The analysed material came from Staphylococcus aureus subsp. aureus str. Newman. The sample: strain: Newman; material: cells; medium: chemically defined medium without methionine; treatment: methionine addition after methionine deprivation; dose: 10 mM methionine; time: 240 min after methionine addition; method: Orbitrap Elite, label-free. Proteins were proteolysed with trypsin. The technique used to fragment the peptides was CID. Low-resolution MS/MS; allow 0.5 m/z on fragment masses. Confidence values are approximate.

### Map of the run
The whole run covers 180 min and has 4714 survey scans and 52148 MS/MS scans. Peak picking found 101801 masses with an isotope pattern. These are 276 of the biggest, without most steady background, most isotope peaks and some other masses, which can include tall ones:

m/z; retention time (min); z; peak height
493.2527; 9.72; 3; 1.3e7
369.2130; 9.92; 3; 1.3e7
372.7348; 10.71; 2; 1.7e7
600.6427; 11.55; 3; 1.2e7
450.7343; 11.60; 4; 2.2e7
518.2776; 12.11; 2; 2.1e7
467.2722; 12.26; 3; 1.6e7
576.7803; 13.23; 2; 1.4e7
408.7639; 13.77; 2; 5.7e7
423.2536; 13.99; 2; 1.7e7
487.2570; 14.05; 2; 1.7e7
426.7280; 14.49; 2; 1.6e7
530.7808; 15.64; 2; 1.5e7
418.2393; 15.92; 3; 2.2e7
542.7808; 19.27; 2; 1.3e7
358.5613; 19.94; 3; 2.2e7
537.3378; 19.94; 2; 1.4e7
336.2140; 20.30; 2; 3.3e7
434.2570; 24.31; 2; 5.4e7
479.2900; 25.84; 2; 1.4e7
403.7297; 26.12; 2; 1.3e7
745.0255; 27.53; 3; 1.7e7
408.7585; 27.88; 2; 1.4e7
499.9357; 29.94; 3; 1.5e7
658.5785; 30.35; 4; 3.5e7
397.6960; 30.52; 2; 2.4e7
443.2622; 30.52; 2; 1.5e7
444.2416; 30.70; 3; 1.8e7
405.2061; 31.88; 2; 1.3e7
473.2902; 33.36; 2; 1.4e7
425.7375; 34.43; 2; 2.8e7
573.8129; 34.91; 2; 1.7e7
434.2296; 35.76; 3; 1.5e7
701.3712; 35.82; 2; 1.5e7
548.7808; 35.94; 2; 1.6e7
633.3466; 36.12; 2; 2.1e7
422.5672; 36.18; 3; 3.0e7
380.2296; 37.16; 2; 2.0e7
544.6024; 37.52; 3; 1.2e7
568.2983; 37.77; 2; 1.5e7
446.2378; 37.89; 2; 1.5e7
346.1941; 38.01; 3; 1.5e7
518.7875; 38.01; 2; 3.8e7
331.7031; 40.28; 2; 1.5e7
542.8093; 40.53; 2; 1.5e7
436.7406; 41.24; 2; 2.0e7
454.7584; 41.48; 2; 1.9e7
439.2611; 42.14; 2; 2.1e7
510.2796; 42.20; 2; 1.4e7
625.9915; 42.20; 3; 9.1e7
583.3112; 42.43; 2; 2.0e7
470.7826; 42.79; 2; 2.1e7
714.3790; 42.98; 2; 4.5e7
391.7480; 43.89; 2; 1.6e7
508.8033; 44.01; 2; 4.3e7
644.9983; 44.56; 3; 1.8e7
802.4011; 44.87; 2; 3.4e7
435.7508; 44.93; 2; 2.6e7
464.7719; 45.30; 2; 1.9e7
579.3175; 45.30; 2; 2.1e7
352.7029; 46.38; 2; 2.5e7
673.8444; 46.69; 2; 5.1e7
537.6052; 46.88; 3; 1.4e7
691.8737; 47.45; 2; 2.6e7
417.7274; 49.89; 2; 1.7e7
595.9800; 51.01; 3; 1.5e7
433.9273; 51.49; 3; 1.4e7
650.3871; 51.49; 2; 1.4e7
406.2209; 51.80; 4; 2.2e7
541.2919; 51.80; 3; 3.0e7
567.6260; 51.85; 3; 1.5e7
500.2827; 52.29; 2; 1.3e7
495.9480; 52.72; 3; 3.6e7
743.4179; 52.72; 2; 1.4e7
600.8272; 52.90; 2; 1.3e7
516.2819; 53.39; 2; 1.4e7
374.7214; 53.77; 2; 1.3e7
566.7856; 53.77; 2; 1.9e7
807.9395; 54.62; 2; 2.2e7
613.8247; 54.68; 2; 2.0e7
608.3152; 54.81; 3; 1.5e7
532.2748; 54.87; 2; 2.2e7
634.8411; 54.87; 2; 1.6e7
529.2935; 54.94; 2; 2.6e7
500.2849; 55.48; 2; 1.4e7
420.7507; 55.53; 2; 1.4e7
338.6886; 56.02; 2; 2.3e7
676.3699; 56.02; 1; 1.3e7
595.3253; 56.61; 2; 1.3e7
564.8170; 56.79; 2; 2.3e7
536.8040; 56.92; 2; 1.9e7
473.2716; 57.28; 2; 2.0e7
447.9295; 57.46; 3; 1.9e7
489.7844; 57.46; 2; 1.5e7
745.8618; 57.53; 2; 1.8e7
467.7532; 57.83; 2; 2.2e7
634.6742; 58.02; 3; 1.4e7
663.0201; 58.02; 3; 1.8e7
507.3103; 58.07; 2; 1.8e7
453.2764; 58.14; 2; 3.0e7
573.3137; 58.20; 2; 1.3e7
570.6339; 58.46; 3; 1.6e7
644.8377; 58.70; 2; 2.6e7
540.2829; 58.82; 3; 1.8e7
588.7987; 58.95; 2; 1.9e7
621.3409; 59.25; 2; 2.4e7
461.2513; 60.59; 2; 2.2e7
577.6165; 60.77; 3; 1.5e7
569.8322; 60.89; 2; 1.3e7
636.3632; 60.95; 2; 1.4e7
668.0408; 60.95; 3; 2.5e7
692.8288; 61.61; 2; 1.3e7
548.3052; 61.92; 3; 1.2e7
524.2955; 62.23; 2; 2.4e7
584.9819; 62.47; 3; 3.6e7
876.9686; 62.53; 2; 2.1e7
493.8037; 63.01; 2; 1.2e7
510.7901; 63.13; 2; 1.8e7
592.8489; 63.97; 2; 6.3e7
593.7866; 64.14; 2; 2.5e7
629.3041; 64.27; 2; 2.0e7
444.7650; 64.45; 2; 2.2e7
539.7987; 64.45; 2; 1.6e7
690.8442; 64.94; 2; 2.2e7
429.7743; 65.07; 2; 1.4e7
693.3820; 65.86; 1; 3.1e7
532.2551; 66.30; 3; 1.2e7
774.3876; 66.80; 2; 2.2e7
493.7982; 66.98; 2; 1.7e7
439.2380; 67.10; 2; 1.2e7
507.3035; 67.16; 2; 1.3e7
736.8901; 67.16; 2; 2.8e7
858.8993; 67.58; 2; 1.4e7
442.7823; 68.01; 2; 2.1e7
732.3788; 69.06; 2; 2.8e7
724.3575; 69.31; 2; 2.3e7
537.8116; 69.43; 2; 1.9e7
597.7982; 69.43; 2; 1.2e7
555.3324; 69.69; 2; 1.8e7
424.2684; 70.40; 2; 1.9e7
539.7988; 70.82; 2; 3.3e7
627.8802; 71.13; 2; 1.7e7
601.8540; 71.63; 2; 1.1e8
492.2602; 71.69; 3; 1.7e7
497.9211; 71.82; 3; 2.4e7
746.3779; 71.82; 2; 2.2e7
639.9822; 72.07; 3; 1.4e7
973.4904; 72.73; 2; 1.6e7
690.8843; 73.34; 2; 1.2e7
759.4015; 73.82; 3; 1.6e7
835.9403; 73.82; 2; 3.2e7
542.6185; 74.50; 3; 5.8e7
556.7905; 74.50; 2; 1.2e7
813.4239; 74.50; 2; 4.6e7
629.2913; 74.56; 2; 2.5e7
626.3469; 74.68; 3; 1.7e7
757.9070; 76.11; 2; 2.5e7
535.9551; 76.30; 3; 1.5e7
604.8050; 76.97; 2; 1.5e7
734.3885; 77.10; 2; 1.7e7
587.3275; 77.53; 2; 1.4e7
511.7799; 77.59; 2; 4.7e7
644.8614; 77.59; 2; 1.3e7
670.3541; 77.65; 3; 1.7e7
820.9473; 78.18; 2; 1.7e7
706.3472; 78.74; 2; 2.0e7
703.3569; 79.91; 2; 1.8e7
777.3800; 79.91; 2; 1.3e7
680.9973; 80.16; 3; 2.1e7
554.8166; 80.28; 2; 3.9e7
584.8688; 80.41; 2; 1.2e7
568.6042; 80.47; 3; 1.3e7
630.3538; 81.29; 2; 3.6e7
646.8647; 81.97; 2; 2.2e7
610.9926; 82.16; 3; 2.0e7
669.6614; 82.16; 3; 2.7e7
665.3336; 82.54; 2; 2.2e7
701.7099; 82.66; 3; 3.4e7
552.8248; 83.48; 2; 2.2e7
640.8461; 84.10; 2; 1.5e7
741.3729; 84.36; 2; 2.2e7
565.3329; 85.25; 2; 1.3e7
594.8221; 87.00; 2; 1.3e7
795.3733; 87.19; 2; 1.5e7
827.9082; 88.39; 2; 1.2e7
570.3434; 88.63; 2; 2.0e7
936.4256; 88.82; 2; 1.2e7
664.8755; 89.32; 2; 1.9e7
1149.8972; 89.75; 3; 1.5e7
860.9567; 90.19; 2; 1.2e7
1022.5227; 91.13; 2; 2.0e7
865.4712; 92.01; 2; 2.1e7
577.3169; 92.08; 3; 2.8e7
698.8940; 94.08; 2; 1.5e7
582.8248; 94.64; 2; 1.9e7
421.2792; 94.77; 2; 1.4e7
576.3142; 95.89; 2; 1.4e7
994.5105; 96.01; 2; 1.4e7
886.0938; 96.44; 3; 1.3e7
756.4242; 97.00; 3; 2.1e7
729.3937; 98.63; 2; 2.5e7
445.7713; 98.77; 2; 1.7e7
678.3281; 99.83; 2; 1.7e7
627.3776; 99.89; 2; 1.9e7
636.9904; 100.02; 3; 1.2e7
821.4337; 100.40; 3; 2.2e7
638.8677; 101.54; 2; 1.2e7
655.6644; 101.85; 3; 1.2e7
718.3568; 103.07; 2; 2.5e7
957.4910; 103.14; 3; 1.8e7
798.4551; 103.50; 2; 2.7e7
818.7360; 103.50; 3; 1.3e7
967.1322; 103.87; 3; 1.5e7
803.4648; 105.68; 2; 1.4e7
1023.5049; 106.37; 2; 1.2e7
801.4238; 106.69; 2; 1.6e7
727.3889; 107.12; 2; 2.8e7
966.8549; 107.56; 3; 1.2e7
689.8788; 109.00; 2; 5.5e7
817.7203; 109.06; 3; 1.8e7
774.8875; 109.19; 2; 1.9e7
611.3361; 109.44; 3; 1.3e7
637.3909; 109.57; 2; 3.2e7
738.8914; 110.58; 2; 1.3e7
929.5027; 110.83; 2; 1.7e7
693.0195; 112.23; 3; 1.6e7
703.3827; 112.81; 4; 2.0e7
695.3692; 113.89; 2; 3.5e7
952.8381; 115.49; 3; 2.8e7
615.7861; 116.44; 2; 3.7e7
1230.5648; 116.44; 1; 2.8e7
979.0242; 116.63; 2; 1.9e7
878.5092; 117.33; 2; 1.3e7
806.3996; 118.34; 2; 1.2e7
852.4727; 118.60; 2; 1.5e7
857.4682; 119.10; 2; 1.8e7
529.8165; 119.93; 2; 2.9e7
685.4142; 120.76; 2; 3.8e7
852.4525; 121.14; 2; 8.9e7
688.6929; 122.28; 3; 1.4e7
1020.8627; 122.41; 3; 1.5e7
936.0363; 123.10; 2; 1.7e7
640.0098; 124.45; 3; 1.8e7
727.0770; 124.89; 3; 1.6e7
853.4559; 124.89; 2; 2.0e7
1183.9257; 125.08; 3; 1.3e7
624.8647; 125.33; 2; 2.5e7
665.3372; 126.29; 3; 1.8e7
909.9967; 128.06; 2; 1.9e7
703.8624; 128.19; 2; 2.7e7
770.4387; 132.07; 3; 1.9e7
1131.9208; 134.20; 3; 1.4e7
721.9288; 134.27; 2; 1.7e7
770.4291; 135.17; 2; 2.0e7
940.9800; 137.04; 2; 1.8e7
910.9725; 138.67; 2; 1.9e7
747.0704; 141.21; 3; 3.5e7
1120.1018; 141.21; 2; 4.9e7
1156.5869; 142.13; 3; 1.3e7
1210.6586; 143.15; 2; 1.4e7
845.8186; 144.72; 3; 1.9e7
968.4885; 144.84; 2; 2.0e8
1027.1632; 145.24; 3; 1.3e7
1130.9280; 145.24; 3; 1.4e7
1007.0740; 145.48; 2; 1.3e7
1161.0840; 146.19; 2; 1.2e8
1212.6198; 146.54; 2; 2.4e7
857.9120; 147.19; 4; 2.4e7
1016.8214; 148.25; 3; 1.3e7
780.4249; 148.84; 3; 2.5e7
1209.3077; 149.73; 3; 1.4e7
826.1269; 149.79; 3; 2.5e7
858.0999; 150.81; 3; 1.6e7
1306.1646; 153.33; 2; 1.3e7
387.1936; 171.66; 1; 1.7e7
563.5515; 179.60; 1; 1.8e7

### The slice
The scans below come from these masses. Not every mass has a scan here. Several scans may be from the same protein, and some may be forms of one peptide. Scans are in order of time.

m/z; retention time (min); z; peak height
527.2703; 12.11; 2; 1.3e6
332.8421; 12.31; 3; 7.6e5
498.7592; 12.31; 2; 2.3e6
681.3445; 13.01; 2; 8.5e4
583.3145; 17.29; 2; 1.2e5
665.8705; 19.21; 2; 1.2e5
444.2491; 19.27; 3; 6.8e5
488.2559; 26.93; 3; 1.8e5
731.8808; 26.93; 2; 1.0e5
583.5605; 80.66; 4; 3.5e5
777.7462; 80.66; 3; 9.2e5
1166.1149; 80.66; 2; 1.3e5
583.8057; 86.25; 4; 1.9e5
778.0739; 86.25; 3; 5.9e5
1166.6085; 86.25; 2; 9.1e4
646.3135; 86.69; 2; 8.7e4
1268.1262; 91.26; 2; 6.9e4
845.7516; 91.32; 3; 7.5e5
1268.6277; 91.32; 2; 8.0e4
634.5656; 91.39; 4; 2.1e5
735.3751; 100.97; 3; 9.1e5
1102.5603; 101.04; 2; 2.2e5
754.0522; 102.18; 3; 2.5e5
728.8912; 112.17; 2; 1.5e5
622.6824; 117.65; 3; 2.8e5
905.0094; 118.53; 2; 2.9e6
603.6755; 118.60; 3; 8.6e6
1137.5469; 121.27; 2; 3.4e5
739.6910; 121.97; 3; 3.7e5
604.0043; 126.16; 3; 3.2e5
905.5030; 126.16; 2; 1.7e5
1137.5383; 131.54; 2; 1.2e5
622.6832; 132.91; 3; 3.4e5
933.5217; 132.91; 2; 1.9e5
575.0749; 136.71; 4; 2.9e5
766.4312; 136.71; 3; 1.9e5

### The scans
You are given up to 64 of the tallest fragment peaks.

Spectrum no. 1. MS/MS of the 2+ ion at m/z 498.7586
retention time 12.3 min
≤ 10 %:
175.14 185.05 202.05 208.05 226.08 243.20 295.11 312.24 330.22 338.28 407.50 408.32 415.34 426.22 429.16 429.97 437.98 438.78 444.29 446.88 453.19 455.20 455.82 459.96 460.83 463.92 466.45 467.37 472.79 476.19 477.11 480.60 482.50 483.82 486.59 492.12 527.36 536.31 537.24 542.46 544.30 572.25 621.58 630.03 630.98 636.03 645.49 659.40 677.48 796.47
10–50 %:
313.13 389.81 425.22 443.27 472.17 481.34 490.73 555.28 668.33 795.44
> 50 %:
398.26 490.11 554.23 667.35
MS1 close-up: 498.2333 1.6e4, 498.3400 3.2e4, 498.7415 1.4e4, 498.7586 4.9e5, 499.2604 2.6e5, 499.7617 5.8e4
Peak identities:
* 175.14 = y1 +R
* 338.28 = y2 +Y
* 425.22 = y3 +S
* 554.23 = y4 +E
* 667.35 = y5 +L
* 795.44 = y6 +K
* 398.26 = y6++
* 455.20 = y7++ +N
* 202.05 = b2 +SN
* 330.22 = b3 +K
* 443.27 = b4 +L
* 572.25 = b5 +E
* 659.40 = b6 +S
* 536.31 = y4-H2O
* 312.24 = b3-H2O
* 313.13 = b3-NH3
* 490.11 = precursor-H2O++
* 490.73 = precursor-NH3++
* 444.29 = b4 13C
* 668.33 = y5 13C
* 796.47 = y6 13C
Peptide call: SNKLESYR - firm, 99%
Protein: DAHP synthetase-chorismate mutase (NWMN_1630, A0A0H3K927)

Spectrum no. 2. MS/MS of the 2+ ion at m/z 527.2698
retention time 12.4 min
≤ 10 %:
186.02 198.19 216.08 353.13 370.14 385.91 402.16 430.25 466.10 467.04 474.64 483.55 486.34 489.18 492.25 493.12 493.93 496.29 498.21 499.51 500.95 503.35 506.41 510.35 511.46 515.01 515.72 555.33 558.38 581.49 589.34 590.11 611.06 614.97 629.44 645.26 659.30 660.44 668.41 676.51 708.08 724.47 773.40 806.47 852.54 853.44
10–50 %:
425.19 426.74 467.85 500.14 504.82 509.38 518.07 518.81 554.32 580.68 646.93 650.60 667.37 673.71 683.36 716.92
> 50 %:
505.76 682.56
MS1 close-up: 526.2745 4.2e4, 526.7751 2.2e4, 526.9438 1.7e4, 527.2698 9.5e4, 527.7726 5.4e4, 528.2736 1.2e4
Against scan 1, the neutral mass is about 57.02 Da heavier. Shared peaks include scan 1's y3, y4 and y5. Shifted by that mass, divided by the ion's charge: scan 1's b5 to 629.44, y6 to 852.54, y6++ to 426.74.
Peak identities:
* 425.19 = y3 +SYR
* 554.32 = y4 +E
* 667.37 = y5 +L
* 852.54 = y6 +K[Carbamidomethyl]
* 426.74 = y6++
* 629.44 = b5
* 370.14 = b3-NH3
* 518.07 = precursor-H2O++
* 555.33 = y4 13C
* 668.41 = y5 13C
* 853.44 = y6 13C
Peptide call: SNK[Carbamidomethyl]LESYR - fair, 75%
Protein: DAHP synthetase-chorismate mutase (NWMN_1630, A0A0H3K927), if the peptide is right

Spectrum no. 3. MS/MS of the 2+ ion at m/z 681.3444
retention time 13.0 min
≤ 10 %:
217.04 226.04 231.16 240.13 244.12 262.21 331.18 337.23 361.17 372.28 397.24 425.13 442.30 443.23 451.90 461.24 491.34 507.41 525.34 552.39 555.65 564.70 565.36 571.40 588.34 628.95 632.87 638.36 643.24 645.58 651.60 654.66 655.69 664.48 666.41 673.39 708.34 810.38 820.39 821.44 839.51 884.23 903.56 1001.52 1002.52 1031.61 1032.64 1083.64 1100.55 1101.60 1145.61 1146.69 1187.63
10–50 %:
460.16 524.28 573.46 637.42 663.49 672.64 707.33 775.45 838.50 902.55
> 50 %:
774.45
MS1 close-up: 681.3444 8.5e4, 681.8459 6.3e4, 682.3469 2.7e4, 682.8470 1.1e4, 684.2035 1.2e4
Peak identities:
* 262.21 = y2 +SR
* 361.17 = y3 +V
* 524.28 = y4 +Y
* 637.42 = y5 +L
* 774.45 = y6 +H
* 902.55 = y7 +K
* 451.90 = y7++
* 1031.61 = y8 +E
* 1145.61 = y9 +N
* 573.46 = y9++
* 331.18 = b3 +SEN
* 460.16 = b4 +E
* 588.34 = b5 +K
* 838.50 = b7 +HL
* 1001.52 = b8 +Y
* 1100.55 = b9 +V
* 1187.63 = b10 +S
* 244.12 = y2-H2O
* 443.23 = b4-NH3
* 571.40 = b5-NH3
* 707.33 = b6-H2O
* 820.39 = b7-H2O
* 672.64 = precursor-H2O++
* 461.24 = b4 13C
* 525.34 = y4 13C
* 638.36 = y5 13C
* 775.45 = y6 13C
* 839.51 = b7 13C
* 903.56 = y7 13C
* 1002.52 = b8 13C
* 1032.64 = y8 13C
* 1101.60 = b9 13C
* 1146.69 = y9 13C
Peptide call: SENEKHLYVSR - firm, 99%
Protein: DAHP synthetase-chorismate mutase (NWMN_1630, A0A0H3K927)

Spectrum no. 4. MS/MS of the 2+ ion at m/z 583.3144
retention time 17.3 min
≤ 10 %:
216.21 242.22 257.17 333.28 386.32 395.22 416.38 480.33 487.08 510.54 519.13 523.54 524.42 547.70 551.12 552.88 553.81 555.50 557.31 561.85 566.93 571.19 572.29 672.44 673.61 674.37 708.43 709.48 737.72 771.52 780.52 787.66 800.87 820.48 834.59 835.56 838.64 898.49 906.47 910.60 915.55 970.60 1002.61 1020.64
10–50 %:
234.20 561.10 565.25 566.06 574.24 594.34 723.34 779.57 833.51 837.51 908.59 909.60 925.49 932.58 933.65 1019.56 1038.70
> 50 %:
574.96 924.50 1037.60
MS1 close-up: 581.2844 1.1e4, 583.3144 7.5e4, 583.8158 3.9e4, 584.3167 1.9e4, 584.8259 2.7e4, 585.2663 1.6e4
Peak identities:
* 234.20 = y2 +SK
* 333.28 = y3 +V
* 480.33 = y4 +F
* 594.34 = y5 +N
* 723.34 = y6 +E
* 837.51 = y7 +N
* 924.50 = y8 +S
* 1037.60 = y9 +L
* 242.22 = b2 +KL
* 572.29 = b5 +SNE
* 833.51 = b7 +NF
* 932.58 = b8 +V
* 1019.56 = b9 +S
* 216.21 = y2-H2O
* 820.48 = y7-NH3
* 906.47 = y8-H2O
* 915.55 = b8-NH3
* 1002.61 = b9-NH3
* 574.24 = precursor-H2O++
* 834.59 = b7 13C
* 838.64 = y7 13C
* 925.49 = y8 13C
* 933.65 = b8 13C
* 1020.64 = b9 13C
* 1038.70 = y9 13C
Peptide call: KLSNENFVSK - firm, 99%
Protein: Valine--tRNA ligase (valS, A6QHJ8)

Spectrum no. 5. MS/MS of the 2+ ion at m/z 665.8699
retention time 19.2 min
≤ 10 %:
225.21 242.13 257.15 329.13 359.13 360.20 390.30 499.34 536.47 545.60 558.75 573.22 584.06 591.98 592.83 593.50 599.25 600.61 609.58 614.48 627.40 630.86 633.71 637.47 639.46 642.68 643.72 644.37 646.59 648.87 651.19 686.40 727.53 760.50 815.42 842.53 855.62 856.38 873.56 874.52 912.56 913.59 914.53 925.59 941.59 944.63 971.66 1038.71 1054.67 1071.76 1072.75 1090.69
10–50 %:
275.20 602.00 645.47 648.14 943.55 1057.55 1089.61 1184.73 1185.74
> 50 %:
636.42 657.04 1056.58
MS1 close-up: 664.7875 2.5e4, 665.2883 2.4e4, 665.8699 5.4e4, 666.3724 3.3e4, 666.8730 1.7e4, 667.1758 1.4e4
Peak identities:
* 275.20 = y2 +KK
* 390.30 = y3 +D
* 645.47 = y5 +RV
* 760.50 = y6 +D
* 873.56 = y7 +L
* 1089.61 = y9 +SE
* 242.13 = b2 +LQ
* 329.13 = b3 +S
* 686.40 = b6 +ELD
* 842.53 = b7 +R
* 941.59 = b8 +V
* 1056.58 = b9 +D
* 1184.73 = b10 +K
* 627.40 = y5-H2O
* 855.62 = y7-H2O
* 225.21 = b2-NH3
* 913.59 = a8
* 657.04 = precursor-H2O++
* 646.59 = y5 13C
* 1057.55 = b9 13C
* 1090.69 = y9 13C
* 1185.74 = b10 13C
Peptide call: LQSELDRVDKK - firm, 99%
Protein: Valine--tRNA ligase (valS, A6QHJ8)

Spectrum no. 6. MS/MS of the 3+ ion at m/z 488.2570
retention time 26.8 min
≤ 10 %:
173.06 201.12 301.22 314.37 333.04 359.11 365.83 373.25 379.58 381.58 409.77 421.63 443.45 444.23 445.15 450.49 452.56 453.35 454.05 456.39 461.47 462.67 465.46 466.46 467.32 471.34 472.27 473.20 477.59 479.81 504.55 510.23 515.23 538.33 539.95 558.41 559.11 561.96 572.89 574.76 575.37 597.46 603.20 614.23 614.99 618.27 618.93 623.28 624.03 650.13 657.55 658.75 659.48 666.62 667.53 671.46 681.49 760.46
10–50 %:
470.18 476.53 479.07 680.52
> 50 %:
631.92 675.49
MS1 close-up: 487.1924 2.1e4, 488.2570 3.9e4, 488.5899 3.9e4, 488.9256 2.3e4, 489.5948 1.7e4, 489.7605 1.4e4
Peak identities:
* 659.48 = y6
* 453.35 = y8++ +FV
* 631.92 = y11++ +NEN
* 675.49 = y12++ +S
* 201.12 = b2 +LS
* 666.62 = y12-H2O++
Peptide call: LSNENFVSKAPEK - firm, 99%
Protein: Valine--tRNA ligase (valS, A6QHJ8)

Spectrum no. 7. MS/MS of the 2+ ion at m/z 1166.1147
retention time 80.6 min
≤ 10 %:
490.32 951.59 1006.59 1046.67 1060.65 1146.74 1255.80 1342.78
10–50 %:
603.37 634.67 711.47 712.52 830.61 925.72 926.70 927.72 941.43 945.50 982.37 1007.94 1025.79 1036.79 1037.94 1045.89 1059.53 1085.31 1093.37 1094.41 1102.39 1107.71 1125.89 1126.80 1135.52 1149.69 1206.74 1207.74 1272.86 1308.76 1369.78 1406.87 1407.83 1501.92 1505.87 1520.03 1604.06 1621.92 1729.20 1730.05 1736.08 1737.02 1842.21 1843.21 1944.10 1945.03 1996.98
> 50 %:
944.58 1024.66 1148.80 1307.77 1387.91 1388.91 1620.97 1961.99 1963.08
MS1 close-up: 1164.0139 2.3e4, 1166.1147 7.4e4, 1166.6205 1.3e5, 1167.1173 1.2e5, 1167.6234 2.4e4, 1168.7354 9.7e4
Peak identities:
* 490.32 = y5
* 603.37 = y6 +I
* 830.61 = y9 +GGI
* 944.58 = y10 +N
* 1059.53 = y11 +D
* 1206.74 = y12 +F
* 1307.77 = y13 +T
* 1406.87 = y14 +V
* 1520.03 = y15 +I
* 1620.97 = y16 +T
* 1736.08 = y17 +D
* 1961.99 = y19 +PE
* 1045.89 = y20++ +K
* 1102.39 = y21++ +L
* 711.47 = b6
* 925.72 = b8 +TI
* 1024.66 = b9 +V
* 1125.89 = b10 +T
* 1272.86 = b11 +F
* 1387.91 = b12 +D
* 1501.92 = b13 +N
* 1729.20 = b16 +GGI
* 1842.21 = b17 +I
* 1007.94 = b19++ +GD
* 1944.10 = y19-H2O
* 1945.03 = y19-NH3
* 1006.59 = b9-H2O
* 1107.71 = b10-H2O
* 1255.80 = b11-NH3
* 1369.78 = b12-H2O
* 1093.37 = b21++ or y21-H2O++
* 712.52 = b6 13C
* 926.70 = b8 13C
* 945.50 = y10 13C
* 1025.79 = b9 13C
* 1060.65 = y11 13C
* 1126.80 = b10 13C
* 1207.74 = y12 13C
* 1308.76 = y13 13C
* 1388.91 = b12 13C
* 1407.83 = y14 13C
* 1621.92 = y16 13C
* 1730.05 = b16 13C
* 1737.02 = y17 13C
* 1843.21 = b17 13C
* 1963.08 = y19 13C
Peptide call: KLKPEDTIVTFDNGGIIGDGNK - firm, 99%
Protein: DAHP synthetase-chorismate mutase (NWMN_1630, A0A0H3K927)

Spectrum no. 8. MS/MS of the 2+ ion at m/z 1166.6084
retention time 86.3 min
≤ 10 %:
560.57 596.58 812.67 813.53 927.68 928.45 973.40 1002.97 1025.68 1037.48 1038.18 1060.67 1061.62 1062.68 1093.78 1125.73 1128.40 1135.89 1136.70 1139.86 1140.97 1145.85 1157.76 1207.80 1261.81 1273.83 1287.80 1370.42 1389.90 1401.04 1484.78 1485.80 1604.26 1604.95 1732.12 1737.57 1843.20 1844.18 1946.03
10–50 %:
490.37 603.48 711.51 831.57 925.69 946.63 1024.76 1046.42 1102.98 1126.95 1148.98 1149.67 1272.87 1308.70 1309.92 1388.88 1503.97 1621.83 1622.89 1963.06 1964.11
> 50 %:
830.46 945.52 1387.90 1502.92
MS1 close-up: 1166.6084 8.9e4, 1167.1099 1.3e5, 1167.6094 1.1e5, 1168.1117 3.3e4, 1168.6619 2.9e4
Against scan 7, the neutral mass is about 0.99 Da heavier. The peaks in common include scan 7's b8, b9, b10, b11, b12, y5, y6 and y9.
Peak identities:
* 490.37 = y5
* 603.48 = y6 +I
* 830.46 = y9 +GGI
* 945.52 = y10 +N[Deamidated]
* 1060.67 = y11 +D
* 1207.80 = y12 +F
* 1308.70 = y13 +T
* 1621.83 = y16 +TIV
* 1963.06 = y19 +PED
* 1046.42 = y20++ +K
* 1102.98 = y21++ +L
* 596.58 = b5
* 711.51 = b6 +D
* 812.67 = b7 +T
* 925.69 = b8 +I
* 1024.76 = b9 +V
* 1125.73 = b10 +T
* 1272.87 = b11 +F
* 1387.90 = b12 +D
* 1502.92 = b13 +N[Deamidated]
* 1843.20 = b17
* 813.53 = y9-NH3
* 927.68 = y10-H2O
* 1604.95 = y16-NH3
* 1946.03 = y19-NH3
* 1484.78 = b13-H2O
* 1157.76 = precursor-H2O++
* 831.57 = y9 13C
* 946.63 = y10 13C
* 1025.68 = b9 13C
* 1061.62 = y11 13C
* 1273.83 = b11 13C
* 1388.88 = b12 13C
* 1503.97 = b13 13C
* 1622.89 = y16 13C
* 1844.18 = b17 13C
* 1964.11 = y19 13C
Peptide call: KLKPEDTIVTFDN[Deamidated]GGIIGDGNK - firm, 99%
Protein: DAHP synthetase-chorismate mutase (NWMN_1630, A0A0H3K927)

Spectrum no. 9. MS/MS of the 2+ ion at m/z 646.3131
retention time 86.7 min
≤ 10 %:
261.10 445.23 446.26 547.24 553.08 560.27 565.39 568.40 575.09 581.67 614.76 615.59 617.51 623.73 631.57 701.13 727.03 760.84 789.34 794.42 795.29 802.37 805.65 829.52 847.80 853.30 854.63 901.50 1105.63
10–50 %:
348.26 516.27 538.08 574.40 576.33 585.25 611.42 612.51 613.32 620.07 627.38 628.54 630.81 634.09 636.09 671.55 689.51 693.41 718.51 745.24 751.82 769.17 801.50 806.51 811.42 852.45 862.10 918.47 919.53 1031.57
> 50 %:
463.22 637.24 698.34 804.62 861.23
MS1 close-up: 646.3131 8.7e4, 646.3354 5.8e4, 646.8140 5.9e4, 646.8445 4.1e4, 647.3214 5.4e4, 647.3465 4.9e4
Peak identities:
* 348.26 = y3 +SNK
* 463.22 = y4 +D
* 576.33 = y5 +I
* 689.51 = y6 +L
* 804.62 = y7 +D
* 918.47 = y8 +N
* 1031.57 = y9 +L
* 516.27 = y9++
* 829.52 = b7
* 445.23 = y4-H2O
* 901.50 = y8-NH3
* 585.25 = b5-H2O
* 698.34 = b6-H2O
* 811.42 = b7-H2O
* 801.50 = a7
* 637.24 = precursor-H2O++
* 805.65 = y7 13C
* 919.53 = y8 13C
Peptide call: EMLNDLIDSNK - firm, 99%
Protein: DAHP synthetase-chorismate mutase (NWMN_1630, A0A0H3K927)

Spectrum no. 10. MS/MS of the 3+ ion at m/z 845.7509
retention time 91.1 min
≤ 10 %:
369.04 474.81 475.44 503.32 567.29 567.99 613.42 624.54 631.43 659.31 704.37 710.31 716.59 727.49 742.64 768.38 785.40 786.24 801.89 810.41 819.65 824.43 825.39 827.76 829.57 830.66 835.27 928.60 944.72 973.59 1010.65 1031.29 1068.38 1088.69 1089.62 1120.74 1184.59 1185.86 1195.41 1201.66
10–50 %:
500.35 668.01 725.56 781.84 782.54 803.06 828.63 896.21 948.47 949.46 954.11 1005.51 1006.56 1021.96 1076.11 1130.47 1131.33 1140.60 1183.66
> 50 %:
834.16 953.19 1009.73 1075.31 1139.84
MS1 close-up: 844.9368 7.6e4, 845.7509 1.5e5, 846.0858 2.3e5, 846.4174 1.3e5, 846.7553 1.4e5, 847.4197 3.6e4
Peak identities:
* 475.44 = y4
* 704.37 = y6 +ND
* 948.47 = y8 +PF
* 474.81 = y8++
* 1005.51 = y9 +G
* 503.32 = y9++
* 624.54 = y11++ +NK
* 668.01 = y12++ +S
* 725.56 = y13++ +D
* 781.84 = y14++ +I
* 896.21 = y16++ +DL
* 953.19 = y17++ +N
* 1009.73 = y18++ +L
* 1075.31 = y19++ +M
* 1139.84 = y20++ +E
* 803.06 = y21+++ +K
* 631.43 = b5
* 1201.66 = b10
* 1031.29 = b18++
* 500.35 = b4-H2O
* 613.42 = b5-H2O
* 1183.66 = b10-H2O
* 834.16 = b15-H2O++
* 1021.96 = b18-H2O++
* 949.46 = y8 13C
* 1006.56 = y9 13C
Peptide call: EKEMLNDLIDSNKGPFNDNTIK - firm, 99%
Protein: DAHP synthetase-chorismate mutase (NWMN_1630, A0A0H3K927)

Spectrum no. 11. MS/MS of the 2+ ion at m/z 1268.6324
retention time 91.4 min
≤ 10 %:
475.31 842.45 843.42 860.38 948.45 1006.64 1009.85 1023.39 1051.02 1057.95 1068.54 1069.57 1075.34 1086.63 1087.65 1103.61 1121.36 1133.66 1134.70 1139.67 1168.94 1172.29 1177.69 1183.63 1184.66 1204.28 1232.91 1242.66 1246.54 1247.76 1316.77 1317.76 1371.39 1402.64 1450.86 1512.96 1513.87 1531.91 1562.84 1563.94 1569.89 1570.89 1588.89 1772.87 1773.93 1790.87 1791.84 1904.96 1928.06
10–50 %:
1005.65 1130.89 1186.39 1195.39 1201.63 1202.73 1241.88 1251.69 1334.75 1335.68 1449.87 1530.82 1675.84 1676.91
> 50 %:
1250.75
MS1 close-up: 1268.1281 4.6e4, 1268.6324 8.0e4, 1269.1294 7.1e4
Peak identities:
* 475.31 = y4
* 948.45 = y8
* 1005.65 = y9 +G
* 1133.66 = y10 +K
* 1247.76 = y11 +N
* 1334.75 = y12 +S
* 1449.87 = y13 +D
* 1562.84 = y14 +I
* 1675.84 = y15 +L
* 1790.87 = y16 +D
* 1904.96 = y17 +N
* 1075.34 = y19++ +ML
* 1139.67 = y20++ +E
* 860.38 = b7
* 1086.63 = b9 +LI
* 1201.63 = b10 +D
* 1402.64 = b12 +SN
* 1530.82 = b13 +K
* 1316.77 = y12-H2O
* 1317.76 = y12-NH3
* 1772.87 = y16-H2O
* 1130.89 = y20-H2O++
* 842.45 = b7-H2O
* 1068.54 = b9-H2O
* 1183.63 = b10-H2O
* 1184.66 = b10-NH3
* 1569.89 = b14-H2O
* 1570.89 = b14-NH3
* 1928.06 = b17-H2O
* 1006.64 = y9 13C
* 1087.65 = b9 13C
* 1134.70 = y10 13C
* 1202.73 = b10 13C
* 1335.68 = y12 13C
* 1450.86 = y13 13C
* 1531.91 = b13 13C
* 1563.94 = y14 13C
* 1676.91 = y15 13C
* 1791.84 = y16 13C
Peptide call: EKEMLNDLIDSNKGPFNDNTIK picked at isotope +1 - firm, 99%
Protein: DAHP synthetase-chorismate mutase (NWMN_1630, A0A0H3K927)

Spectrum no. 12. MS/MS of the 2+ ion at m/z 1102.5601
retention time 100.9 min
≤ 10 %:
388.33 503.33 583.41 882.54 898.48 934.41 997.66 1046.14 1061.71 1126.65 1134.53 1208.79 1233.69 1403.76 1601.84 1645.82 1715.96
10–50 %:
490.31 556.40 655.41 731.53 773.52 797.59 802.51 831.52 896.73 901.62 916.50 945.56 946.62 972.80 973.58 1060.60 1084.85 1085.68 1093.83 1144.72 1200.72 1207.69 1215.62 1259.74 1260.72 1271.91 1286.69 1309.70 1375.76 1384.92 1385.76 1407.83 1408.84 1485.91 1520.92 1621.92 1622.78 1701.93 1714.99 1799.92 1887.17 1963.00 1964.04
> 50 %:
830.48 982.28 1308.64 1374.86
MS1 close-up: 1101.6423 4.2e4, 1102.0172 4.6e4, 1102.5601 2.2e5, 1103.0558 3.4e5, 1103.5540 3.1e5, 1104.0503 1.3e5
Relative to scan 8, the neutral mass is about 128.10 Da lighter. The peaks in common include that scan's y9, y10, y11, y12, y13, y16, y19 and y20++. Moved by the same mass: that scan's b6 to 583.41 (b5 here), b8 to 797.59 (b7 here), b9 to 896.73 (b8 here), b10 to 997.66 (b9 here), b11 to 1144.72 (b10 here).
Peak identities:
* 490.31 = y5
* 773.52 = y8 +GII
* 830.48 = y9 +G
* 945.56 = y10 +N[Deamidated]
* 1060.60 = y11 +D
* 1207.69 = y12 +F
* 1308.64 = y13 +T
* 1407.83 = y14 +V
* 1520.92 = y15 +I
* 1621.92 = y16 +T
* 1963.00 = y19 +PED
* 982.28 = y19++
* 1046.14 = y20++ +K
* 583.41 = b5
* 797.59 = b7 +TI
* 896.73 = b8 +V
* 997.66 = b9 +T
* 1144.72 = b10 +F
* 1259.74 = b11 +D
* 1374.86 = b12 +N[Deamidated]
* 1601.84 = b15 +GGI
* 1714.99 = b16 +I
* 1887.17 = b18 +GD
* 972.80 = b19++ +G
* 802.51 = y16-H2O++
* 1126.65 = b10-H2O
* 1403.76 = a13
* 1093.83 = precursor-H2O++
* 831.52 = y9 13C
* 946.62 = y10 13C
* 1061.71 = y11 13C
* 1208.79 = y12 13C
* 1260.72 = b11 13C
* 1309.70 = y13 13C
* 1375.76 = b12 13C
* 1622.78 = y16 13C
* 1715.96 = b16 13C
* 1964.04 = y19 13C
Peptide call: LKPEDTIVTFDN[Deamidated]GGIIGDGNK - firm, 99%
Protein: DAHP synthetase-chorismate mutase (NWMN_1630, A0A0H3K927)

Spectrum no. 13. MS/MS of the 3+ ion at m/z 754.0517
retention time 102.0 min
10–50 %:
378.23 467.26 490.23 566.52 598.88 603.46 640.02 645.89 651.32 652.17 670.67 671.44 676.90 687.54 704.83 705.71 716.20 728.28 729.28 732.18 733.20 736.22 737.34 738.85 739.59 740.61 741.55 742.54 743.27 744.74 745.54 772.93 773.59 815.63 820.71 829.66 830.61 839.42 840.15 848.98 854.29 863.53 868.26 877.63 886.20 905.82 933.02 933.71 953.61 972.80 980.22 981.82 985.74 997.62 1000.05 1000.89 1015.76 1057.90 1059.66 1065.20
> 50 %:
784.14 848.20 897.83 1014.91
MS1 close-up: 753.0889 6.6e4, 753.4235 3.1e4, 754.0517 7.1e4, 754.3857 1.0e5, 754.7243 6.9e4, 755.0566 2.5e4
Peak identities:
* 490.23 = y5
* 603.46 = y6 +I
* 773.59 = y8 +GI
* 1059.66 = y11 +DNG
* 933.02 = y18++
* 981.82 = y19++ +P
* 953.61 = b8
* 716.20 = b12++
* 744.74 = b13++ +G
* 772.93 = b14++ +G
* 829.66 = b15++ +I
* 886.20 = b16++ +I
* 1057.90 = b20++
Peptide call: [Carbamidomethyl]-LKPEDTIVTFDNGGIIGDGNK - tentative, 50% / LK[Carbamidomethyl]PEDTIVTFDNGGIIGDGNK - speculative, 15%
Protein: DAHP synthetase-chorismate mutase (NWMN_1630, A0A0H3K927), if the peptide is right

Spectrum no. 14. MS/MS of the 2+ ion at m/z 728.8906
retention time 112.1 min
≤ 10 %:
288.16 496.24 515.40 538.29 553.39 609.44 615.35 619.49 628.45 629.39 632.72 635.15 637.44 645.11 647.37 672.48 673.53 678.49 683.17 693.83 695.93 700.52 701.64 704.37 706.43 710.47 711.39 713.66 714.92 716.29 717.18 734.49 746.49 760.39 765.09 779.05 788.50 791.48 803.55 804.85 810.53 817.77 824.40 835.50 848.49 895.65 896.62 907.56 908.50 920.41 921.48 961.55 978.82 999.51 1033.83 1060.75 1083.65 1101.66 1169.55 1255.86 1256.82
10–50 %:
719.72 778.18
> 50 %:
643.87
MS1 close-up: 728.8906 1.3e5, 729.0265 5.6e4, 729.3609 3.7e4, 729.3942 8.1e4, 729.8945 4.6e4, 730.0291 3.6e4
Peak identities:
* 288.16 = y2 +LR
* 647.37 = y5 +PFD
* 734.49 = y6 +S
* 848.49 = y7 +N
* 961.55 = y8 +I
* 1060.75 = y9 +V
* 643.87 = y11++ +PE
* 700.52 = y12++ +I
* 496.24 = b5
* 609.44 = b6 +I
* 810.53 = b8 +NS
* 907.56 = b9 +P
* 1169.55 = b11 +FD
* 635.15 = y11-H2O++
* 706.43 = b7-NH3
* 719.72 = precursor-H2O++
Peptide call: GIPEVINSPFDLR - firm, 98%
Protein: 67 kDa Myosin-crossreactive streptococcal antigen homolog (NWMN_0050, A0A0H3K682)

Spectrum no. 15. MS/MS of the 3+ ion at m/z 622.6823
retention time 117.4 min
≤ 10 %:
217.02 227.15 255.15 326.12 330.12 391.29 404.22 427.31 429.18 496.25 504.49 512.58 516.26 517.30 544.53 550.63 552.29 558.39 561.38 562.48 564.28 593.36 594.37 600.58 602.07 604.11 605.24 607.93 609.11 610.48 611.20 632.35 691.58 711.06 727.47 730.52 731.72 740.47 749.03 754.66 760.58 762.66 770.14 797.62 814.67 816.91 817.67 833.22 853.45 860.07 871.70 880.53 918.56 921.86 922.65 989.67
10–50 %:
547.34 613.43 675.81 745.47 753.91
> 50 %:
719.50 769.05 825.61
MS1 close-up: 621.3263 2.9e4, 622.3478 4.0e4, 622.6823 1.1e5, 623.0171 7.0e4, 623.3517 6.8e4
Peak identities: no ion series assigned
Peptide call: unknown

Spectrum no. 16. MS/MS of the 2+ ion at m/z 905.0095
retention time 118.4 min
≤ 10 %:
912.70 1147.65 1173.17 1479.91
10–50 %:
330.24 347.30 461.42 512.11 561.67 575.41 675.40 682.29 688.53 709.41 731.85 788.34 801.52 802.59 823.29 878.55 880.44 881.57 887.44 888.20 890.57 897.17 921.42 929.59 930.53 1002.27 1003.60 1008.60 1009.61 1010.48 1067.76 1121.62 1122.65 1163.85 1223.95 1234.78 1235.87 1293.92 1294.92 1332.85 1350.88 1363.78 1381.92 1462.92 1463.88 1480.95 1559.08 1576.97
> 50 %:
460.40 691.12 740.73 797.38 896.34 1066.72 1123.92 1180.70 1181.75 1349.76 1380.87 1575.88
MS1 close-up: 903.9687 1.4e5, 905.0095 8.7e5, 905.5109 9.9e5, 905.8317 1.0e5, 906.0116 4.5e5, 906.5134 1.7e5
Peak identities:
* 347.30 = y3 +LSK
* 460.40 = y4 +L
* 575.41 = y5 +D
* 688.53 = y6 +L
* 801.52 = y7 +I
* 929.59 = y8 +Q
* 1066.72 = y9 +H
* 1180.70 = y10 +N
* 1293.92 = y11 +L
* 1380.87 = y12 +S
* 691.12 = y12++
* 1479.91 = y13 +V
* 740.73 = y13++
* 797.38 = y14++ +I
* 330.24 = b3 +SEI
* 880.44 = b8
* 1008.60 = b9 +Q
* 1121.62 = b10 +I
* 1234.78 = b11 +L
* 1349.76 = b12 +D
* 675.40 = b12++
* 1462.92 = b13 +L
* 1575.88 = b14 +L
* 912.70 = y8-NH3
* 1332.85 = b12-NH3
* 896.34 = precursor-H2O++
* 461.42 = y4 13C
* 802.59 = y7 13C
* 930.53 = y8 13C
* 1009.61 = b9 13C
* 1067.76 = y9 13C
* 1122.65 = b10 13C
* 1181.75 = y10 13C
* 1235.87 = b11 13C
* 1294.92 = y11 13C
* 1350.88 = b12 13C
* 1381.92 = y12 13C
* 1463.88 = b13 13C
* 1576.97 = b14 13C
Peptide call: SEIVSLNHQILDLLSK - firm, 99%
Protein: DAHP synthetase-chorismate mutase (NWMN_1630, A0A0H3K927)

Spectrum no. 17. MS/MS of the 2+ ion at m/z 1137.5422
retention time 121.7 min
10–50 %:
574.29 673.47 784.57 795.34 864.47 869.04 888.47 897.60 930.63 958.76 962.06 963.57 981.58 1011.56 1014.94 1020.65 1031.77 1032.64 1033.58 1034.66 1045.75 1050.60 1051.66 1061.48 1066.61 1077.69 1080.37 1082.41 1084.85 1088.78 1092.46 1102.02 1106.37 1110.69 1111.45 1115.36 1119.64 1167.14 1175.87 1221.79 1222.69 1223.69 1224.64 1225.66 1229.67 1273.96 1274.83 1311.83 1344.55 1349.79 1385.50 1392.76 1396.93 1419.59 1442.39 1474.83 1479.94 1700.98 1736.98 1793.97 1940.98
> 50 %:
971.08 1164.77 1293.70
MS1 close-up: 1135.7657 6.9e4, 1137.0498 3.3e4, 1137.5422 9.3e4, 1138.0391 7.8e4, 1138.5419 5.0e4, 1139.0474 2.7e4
Peak identities:
* 574.29 = y5
* 673.47 = y6 +V
* 930.63 = y8 +EQ
* 1077.69 = y9 +F
* 1164.77 = y10 +S
* 1293.70 = y11 +E
* 1392.76 = y12 +V
* 1479.94 = y13 +S
* 1736.98 = y15 +PC[Carbamidomethyl]
* 869.04 = y15++
* 1793.97 = y16 +G
* 897.60 = y16++
* 1940.98 = y17 +F
* 971.08 = y17++
* 1020.65 = y18++ +V
* 795.34 = b7
* 981.58 = b9 +SV
* 1110.69 = b10 +E
* 1344.55 = b12 +SF
* 1700.98 = b15 +EQV
* 784.57 = y7-NH3
* 864.47 = b8-H2O
* 963.57 = b9-H2O
Peptide call: SFVFGPC[Carbamidomethyl]SVESFEQVE[Carbamidomethyl]AVAK - tentative, 55% / SFVFGPC[Carbamidomethyl]SVESFEQVEAVAK[Carbamidomethyl] - speculative, 15%
Protein: DAHP synthetase-chorismate mutase (NWMN_1630, A0A0H3K927), if the peptide is right

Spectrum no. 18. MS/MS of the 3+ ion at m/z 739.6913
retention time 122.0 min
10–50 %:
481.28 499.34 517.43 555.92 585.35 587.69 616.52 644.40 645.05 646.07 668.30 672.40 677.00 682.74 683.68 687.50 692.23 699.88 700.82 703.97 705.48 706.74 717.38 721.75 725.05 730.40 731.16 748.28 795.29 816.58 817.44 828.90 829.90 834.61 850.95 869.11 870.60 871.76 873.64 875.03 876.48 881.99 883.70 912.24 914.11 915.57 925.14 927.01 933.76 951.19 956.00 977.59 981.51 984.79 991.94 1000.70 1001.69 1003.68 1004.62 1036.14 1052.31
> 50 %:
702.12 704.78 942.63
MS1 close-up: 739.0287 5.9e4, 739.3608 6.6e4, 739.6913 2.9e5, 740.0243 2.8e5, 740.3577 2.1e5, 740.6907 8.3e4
Peak identities:
* 517.43 = y5
* 616.52 = y6 +V
* 873.64 = y8 +EQ
* 668.30 = y12++
* 869.11 = y16++
* 942.63 = y17++ +F
* 481.28 = b4
* 795.29 = b7 +GPC[Carbamidomethyl]
* 981.51 = b9 +SV
* 555.92 = b10++ +E
* 850.95 = b15++
* 915.57 = b16++ +E
* 951.19 = b17++ +A
* 1000.70 = b18++ +V
* 1036.14 = b19++ +A
Peptide call: SFVFGPC[Carbamidomethyl]SVESFEQVEAVAK - good, 90%
Protein: DAHP synthetase-chorismate mutase (NWMN_1630, A0A0H3K927)

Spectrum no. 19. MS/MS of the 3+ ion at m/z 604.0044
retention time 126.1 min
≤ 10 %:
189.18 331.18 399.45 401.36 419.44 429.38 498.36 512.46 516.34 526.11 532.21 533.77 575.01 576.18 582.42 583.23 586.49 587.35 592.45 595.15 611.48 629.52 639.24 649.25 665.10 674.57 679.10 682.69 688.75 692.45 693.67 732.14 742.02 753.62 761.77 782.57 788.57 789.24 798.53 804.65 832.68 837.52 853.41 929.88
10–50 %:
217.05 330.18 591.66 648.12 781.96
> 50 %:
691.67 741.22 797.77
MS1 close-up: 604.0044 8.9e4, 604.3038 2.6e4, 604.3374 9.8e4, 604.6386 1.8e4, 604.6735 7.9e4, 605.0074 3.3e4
Compared with scan 16, the neutral mass is about 0.99 Da heavier. Shared peaks include scan 16's b3, y13++ and y14++.
Peak identities:
* 591.66 = y10++
* 648.12 = y11++ +L
* 691.67 = y12++ +S
* 741.22 = y13++ +V
* 797.77 = y14++ +I
* 532.21 = y14+++
* 217.05 = b2 +SE
* 330.18 = b3 +I
* 429.38 = b4 +V
* 516.34 = b5 +S
* 832.68 = b15++
* 582.42 = y10-H2O++
* 788.57 = y14-H2O++
* 189.18 = a2
Peptide call: SEIVSLN[Deamidated]HQILDLLSK - good, 90% / SEIVSLNHQ[Deamidated]ILDLLSK - speculative, 5%
Protein: DAHP synthetase-chorismate mutase (NWMN_1630, A0A0H3K927)

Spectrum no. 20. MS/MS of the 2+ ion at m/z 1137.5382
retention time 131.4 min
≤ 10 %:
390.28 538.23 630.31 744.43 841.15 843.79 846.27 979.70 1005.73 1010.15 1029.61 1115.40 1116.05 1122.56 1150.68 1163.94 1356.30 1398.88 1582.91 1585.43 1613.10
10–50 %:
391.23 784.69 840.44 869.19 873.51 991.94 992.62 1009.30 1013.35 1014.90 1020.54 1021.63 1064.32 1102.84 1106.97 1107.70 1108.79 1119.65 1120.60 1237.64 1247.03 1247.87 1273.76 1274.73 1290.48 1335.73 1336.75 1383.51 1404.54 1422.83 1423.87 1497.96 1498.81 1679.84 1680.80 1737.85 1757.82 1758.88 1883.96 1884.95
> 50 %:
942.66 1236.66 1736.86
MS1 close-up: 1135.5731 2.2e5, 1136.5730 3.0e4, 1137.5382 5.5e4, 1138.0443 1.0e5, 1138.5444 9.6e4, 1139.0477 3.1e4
Peak identities:
* 744.43 = y7
* 873.51 = y8 +E
* 1020.54 = y9 +F
* 1107.70 = y10 +S
* 1236.66 = y11 +E
* 1335.73 = y12 +V
* 1422.83 = y13 +S
* 1582.91 = y14 +C[Carbamidomethyl]
* 1679.84 = y15 +P
* 840.44 = y15++
* 1736.86 = y16 +G
* 869.19 = y16++
* 1883.96 = y17 +F
* 942.66 = y17++
* 991.94 = y18++ +V
* 391.23 = b3 +[Carbamidomethyl]-SFV
* 538.23 = b4 +F
* 1757.82 = b15
* 1021.63 = y9 13C
* 1108.79 = y10 13C
* 1237.64 = y11 13C
* 1336.75 = y12 13C
* 1423.87 = y13 13C
* 1680.80 = y15 13C
* 1737.85 = y16 13C
* 1758.88 = b15 13C
* 1884.95 = y17 13C
Peptide call: [Carbamidomethyl]-SFVFGPC[Carbamidomethyl]SVESFEQVEAVAK - tentative, 45%
Protein: DAHP synthetase-chorismate mutase (NWMN_1630, A0A0H3K927), if the peptide is right

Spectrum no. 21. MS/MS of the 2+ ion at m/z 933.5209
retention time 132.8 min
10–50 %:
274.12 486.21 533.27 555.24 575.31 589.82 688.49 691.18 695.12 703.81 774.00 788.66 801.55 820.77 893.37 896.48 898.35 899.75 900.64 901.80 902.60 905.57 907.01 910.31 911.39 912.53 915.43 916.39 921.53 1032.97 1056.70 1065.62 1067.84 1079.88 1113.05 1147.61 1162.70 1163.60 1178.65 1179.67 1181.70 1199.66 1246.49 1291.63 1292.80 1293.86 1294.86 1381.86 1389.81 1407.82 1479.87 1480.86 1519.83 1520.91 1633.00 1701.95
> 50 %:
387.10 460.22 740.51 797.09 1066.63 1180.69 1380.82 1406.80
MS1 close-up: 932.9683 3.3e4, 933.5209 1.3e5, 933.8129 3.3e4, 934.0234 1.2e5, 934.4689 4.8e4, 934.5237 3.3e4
Peak identities:
* 460.22 = y4
* 575.31 = y5 +D
* 688.49 = y6 +L
* 801.55 = y7 +I
* 1066.63 = y9 +HQ
* 1180.69 = y10 +N
* 1293.86 = y11 +L
* 1380.82 = y12 +S
* 691.18 = y12++
* 1479.87 = y13 +V
* 740.51 = y13++
* 797.09 = y14++ +I
* 274.12 = b2 +[Carbamidomethyl]-SE
* 387.10 = b3 +I
* 486.21 = b4 +V
* 1065.62 = b9
* 533.27 = b9++
* 1178.65 = b10 +I
* 589.82 = b10++
* 1291.63 = b11 +L
* 1406.80 = b12 +D
* 703.81 = b12++
* 1519.83 = b13 +L
* 1633.00 = b14 +L
* 1162.70 = y10-H2O
* 1163.60 = y10-NH3
* 555.24 = b5-H2O
* 1389.81 = b12-NH3
* 1701.95 = b15-H2O
* 1179.67 = b10 13C
* 1181.70 = y10 13C
* 1292.80 = b11 13C
* 1294.86 = y11 13C
* 1381.86 = y12 13C
* 1407.82 = b12 13C
* 1480.86 = y13 13C
* 1520.91 = b13 13C
Peptide call: [Carbamidomethyl]-SEIVSLNHQILDLLSK - tentative, 40% / SE[Carbamidomethyl]IVSLNHQILDLLSK - speculative, 25%
Protein: DAHP synthetase-chorismate mutase (NWMN_1630, A0A0H3K927), if the peptide is right

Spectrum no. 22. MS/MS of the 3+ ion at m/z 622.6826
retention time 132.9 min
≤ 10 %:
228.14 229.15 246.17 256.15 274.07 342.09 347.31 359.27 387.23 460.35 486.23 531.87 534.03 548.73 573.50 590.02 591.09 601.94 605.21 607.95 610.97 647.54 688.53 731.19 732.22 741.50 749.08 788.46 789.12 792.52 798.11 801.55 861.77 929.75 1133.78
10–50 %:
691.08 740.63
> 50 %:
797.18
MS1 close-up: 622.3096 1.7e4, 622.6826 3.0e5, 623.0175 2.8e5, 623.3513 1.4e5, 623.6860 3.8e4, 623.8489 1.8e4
Compared with scan 16, this peptide measures about 57.02 Da heavier. The peaks in common include that scan's y4, y6, y12++, y13++ and y14++. Moved by the same mass: that scan's b3 to 387.23.
Peak identities:
* 460.35 = y4
* 688.53 = y6 +LD
* 591.09 = y10++
* 647.54 = y11++ +L
* 691.08 = y12++ +S
* 740.63 = y13++ +V
* 797.18 = y14++ +I
* 861.77 = y15++ +E
* 274.07 = b2 +[Carbamidomethyl]-SE
* 387.23 = b3 +I
* 486.23 = b4 +V
* 256.15 = b2-H2O
* 246.17 = a2
Peptide call: [Carbamidomethyl]-SEIVSLNHQILDLLSK - fair, 80%
Protein: DAHP synthetase-chorismate mutase (NWMN_1630, A0A0H3K927), if the peptide is right

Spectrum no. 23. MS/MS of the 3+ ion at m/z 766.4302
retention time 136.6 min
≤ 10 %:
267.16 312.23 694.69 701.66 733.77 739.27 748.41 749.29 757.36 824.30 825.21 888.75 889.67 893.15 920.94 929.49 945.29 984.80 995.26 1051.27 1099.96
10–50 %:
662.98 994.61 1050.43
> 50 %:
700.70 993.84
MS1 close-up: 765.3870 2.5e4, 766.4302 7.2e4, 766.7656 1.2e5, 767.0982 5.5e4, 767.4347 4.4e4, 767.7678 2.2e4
Peak identities:
* 888.75 = y15++
* 945.29 = y16++ +L
* 993.84 = y17++ +P
* 662.98 = y17+++
* 1050.43 = y18++ +L
* 700.70 = y18+++
Peptide call: VVLPLEGLIDMDKEISRLEK - good, 90%
Protein: Valine--tRNA ligase (valS, A6QHJ8)

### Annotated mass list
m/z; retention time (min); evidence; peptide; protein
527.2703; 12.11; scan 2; SNK[Carbamidomethyl]LESYR (uncertain); DAHP synthetase-chorismate mutase (A0A0H3K927), if the peptide is right
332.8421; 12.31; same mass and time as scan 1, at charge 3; SNKLESYR; DAHP synthetase-chorismate mutase (A0A0H3K927)
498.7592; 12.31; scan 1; SNKLESYR; DAHP synthetase-chorismate mutase (A0A0H3K927)
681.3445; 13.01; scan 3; SENEKHLYVSR; DAHP synthetase-chorismate mutase (A0A0H3K927)
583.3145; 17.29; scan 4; KLSNENFVSK; valS
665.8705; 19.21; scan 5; LQSELDRVDKK; valS
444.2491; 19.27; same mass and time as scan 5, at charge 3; LQSELDRVDKK; valS
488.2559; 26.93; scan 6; LSNENFVSKAPEK; valS
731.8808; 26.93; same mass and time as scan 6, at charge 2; LSNENFVSKAPEK; valS
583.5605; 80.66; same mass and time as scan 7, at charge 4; KLKPEDTIVTFDNGGIIGDGNK; DAHP synthetase-chorismate mutase (A0A0H3K927)
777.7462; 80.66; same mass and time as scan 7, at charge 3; KLKPEDTIVTFDNGGIIGDGNK; DAHP synthetase-chorismate mutase (A0A0H3K927)
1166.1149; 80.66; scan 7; KLKPEDTIVTFDNGGIIGDGNK; DAHP synthetase-chorismate mutase (A0A0H3K927)
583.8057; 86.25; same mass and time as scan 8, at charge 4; KLKPEDTIVTFDN[Deamidated]GGIIGDGNK; DAHP synthetase-chorismate mutase (A0A0H3K927)
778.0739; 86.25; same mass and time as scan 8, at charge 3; KLKPEDTIVTFDN[Deamidated]GGIIGDGNK; DAHP synthetase-chorismate mutase (A0A0H3K927)
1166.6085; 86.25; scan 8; KLKPEDTIVTFDN[Deamidated]GGIIGDGNK; DAHP synthetase-chorismate mutase (A0A0H3K927)
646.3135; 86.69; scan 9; EMLNDLIDSNK; DAHP synthetase-chorismate mutase (A0A0H3K927)
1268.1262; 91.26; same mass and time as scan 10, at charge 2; EKEMLNDLIDSNKGPFNDNTIK; DAHP synthetase-chorismate mutase (A0A0H3K927)
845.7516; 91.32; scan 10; EKEMLNDLIDSNKGPFNDNTIK; DAHP synthetase-chorismate mutase (A0A0H3K927)
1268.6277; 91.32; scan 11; EKEMLNDLIDSNKGPFNDNTIK picked at isotope +1; DAHP synthetase-chorismate mutase (A0A0H3K927)
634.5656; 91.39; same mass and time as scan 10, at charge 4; EKEMLNDLIDSNKGPFNDNTIK; DAHP synthetase-chorismate mutase (A0A0H3K927)
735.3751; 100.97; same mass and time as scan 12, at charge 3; LKPEDTIVTFDN[Deamidated]GGIIGDGNK; DAHP synthetase-chorismate mutase (A0A0H3K927)
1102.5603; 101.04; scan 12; LKPEDTIVTFDN[Deamidated]GGIIGDGNK; DAHP synthetase-chorismate mutase (A0A0H3K927)
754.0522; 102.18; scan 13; [Carbamidomethyl]-LKPEDTIVTFDNGGIIGDGNK (only a guess); DAHP synthetase-chorismate mutase (A0A0H3K927), if the peptide is right
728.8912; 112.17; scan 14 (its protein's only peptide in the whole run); GIPEVINSPFDLR; 67 kDa Myosin-crossreactive streptococcal antigen homolog (A0A0H3K682) (rests on one peptide)
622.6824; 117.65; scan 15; not assigned; -
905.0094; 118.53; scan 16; SEIVSLNHQILDLLSK; DAHP synthetase-chorismate mutase (A0A0H3K927)
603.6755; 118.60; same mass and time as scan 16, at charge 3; SEIVSLNHQILDLLSK; DAHP synthetase-chorismate mutase (A0A0H3K927)
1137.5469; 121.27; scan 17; SFVFGPC[Carbamidomethyl]SVESFEQVE[Carbamidomethyl]AVAK (uncertain); DAHP synthetase-chorismate mutase (A0A0H3K927), if the peptide is right
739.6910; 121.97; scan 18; SFVFGPC[Carbamidomethyl]SVESFEQVEAVAK; DAHP synthetase-chorismate mutase (A0A0H3K927)
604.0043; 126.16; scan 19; SEIVSLN[Deamidated]HQILDLLSK (site uncertain); DAHP synthetase-chorismate mutase (A0A0H3K927)
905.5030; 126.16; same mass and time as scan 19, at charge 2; SEIVSLN[Deamidated]HQILDLLSK (site uncertain); DAHP synthetase-chorismate mutase (A0A0H3K927)
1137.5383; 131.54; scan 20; [Carbamidomethyl]-SFVFGPC[Carbamidomethyl]SVESFEQVEAVAK (only a guess); DAHP synthetase-chorismate mutase (A0A0H3K927), if the peptide is right
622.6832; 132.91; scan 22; [Carbamidomethyl]-SEIVSLNHQILDLLSK (uncertain); DAHP synthetase-chorismate mutase (A0A0H3K927), if the peptide is right
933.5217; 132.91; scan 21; [Carbamidomethyl]-SEIVSLNHQILDLLSK (only a guess); DAHP synthetase-chorismate mutase (A0A0H3K927), if the peptide is right
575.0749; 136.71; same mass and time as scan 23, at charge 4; VVLPLEGLIDMDKEISRLEK; valS
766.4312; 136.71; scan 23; VVLPLEGLIDMDKEISRLEK; valS

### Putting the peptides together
- Scans 1, 3, 7, 8, 9, 10, 11, 12, 16, 18 and 19: 8 peptides of DAHP synthetase-chorismate mutase (NWMN_1630, A0A0H3K927). These scans cover residues 2-25, 50-71 and 87-139 of its 363 residues. Scans 2, 13, 17, 20, 21 and 22 may belong here too.
- Scans 4, 5, 6 and 23: 4 peptides of Valine--tRNA ligase (valS, A6QHJ8). These scans cover residues 801-820 and 825-848 of its 876 residues.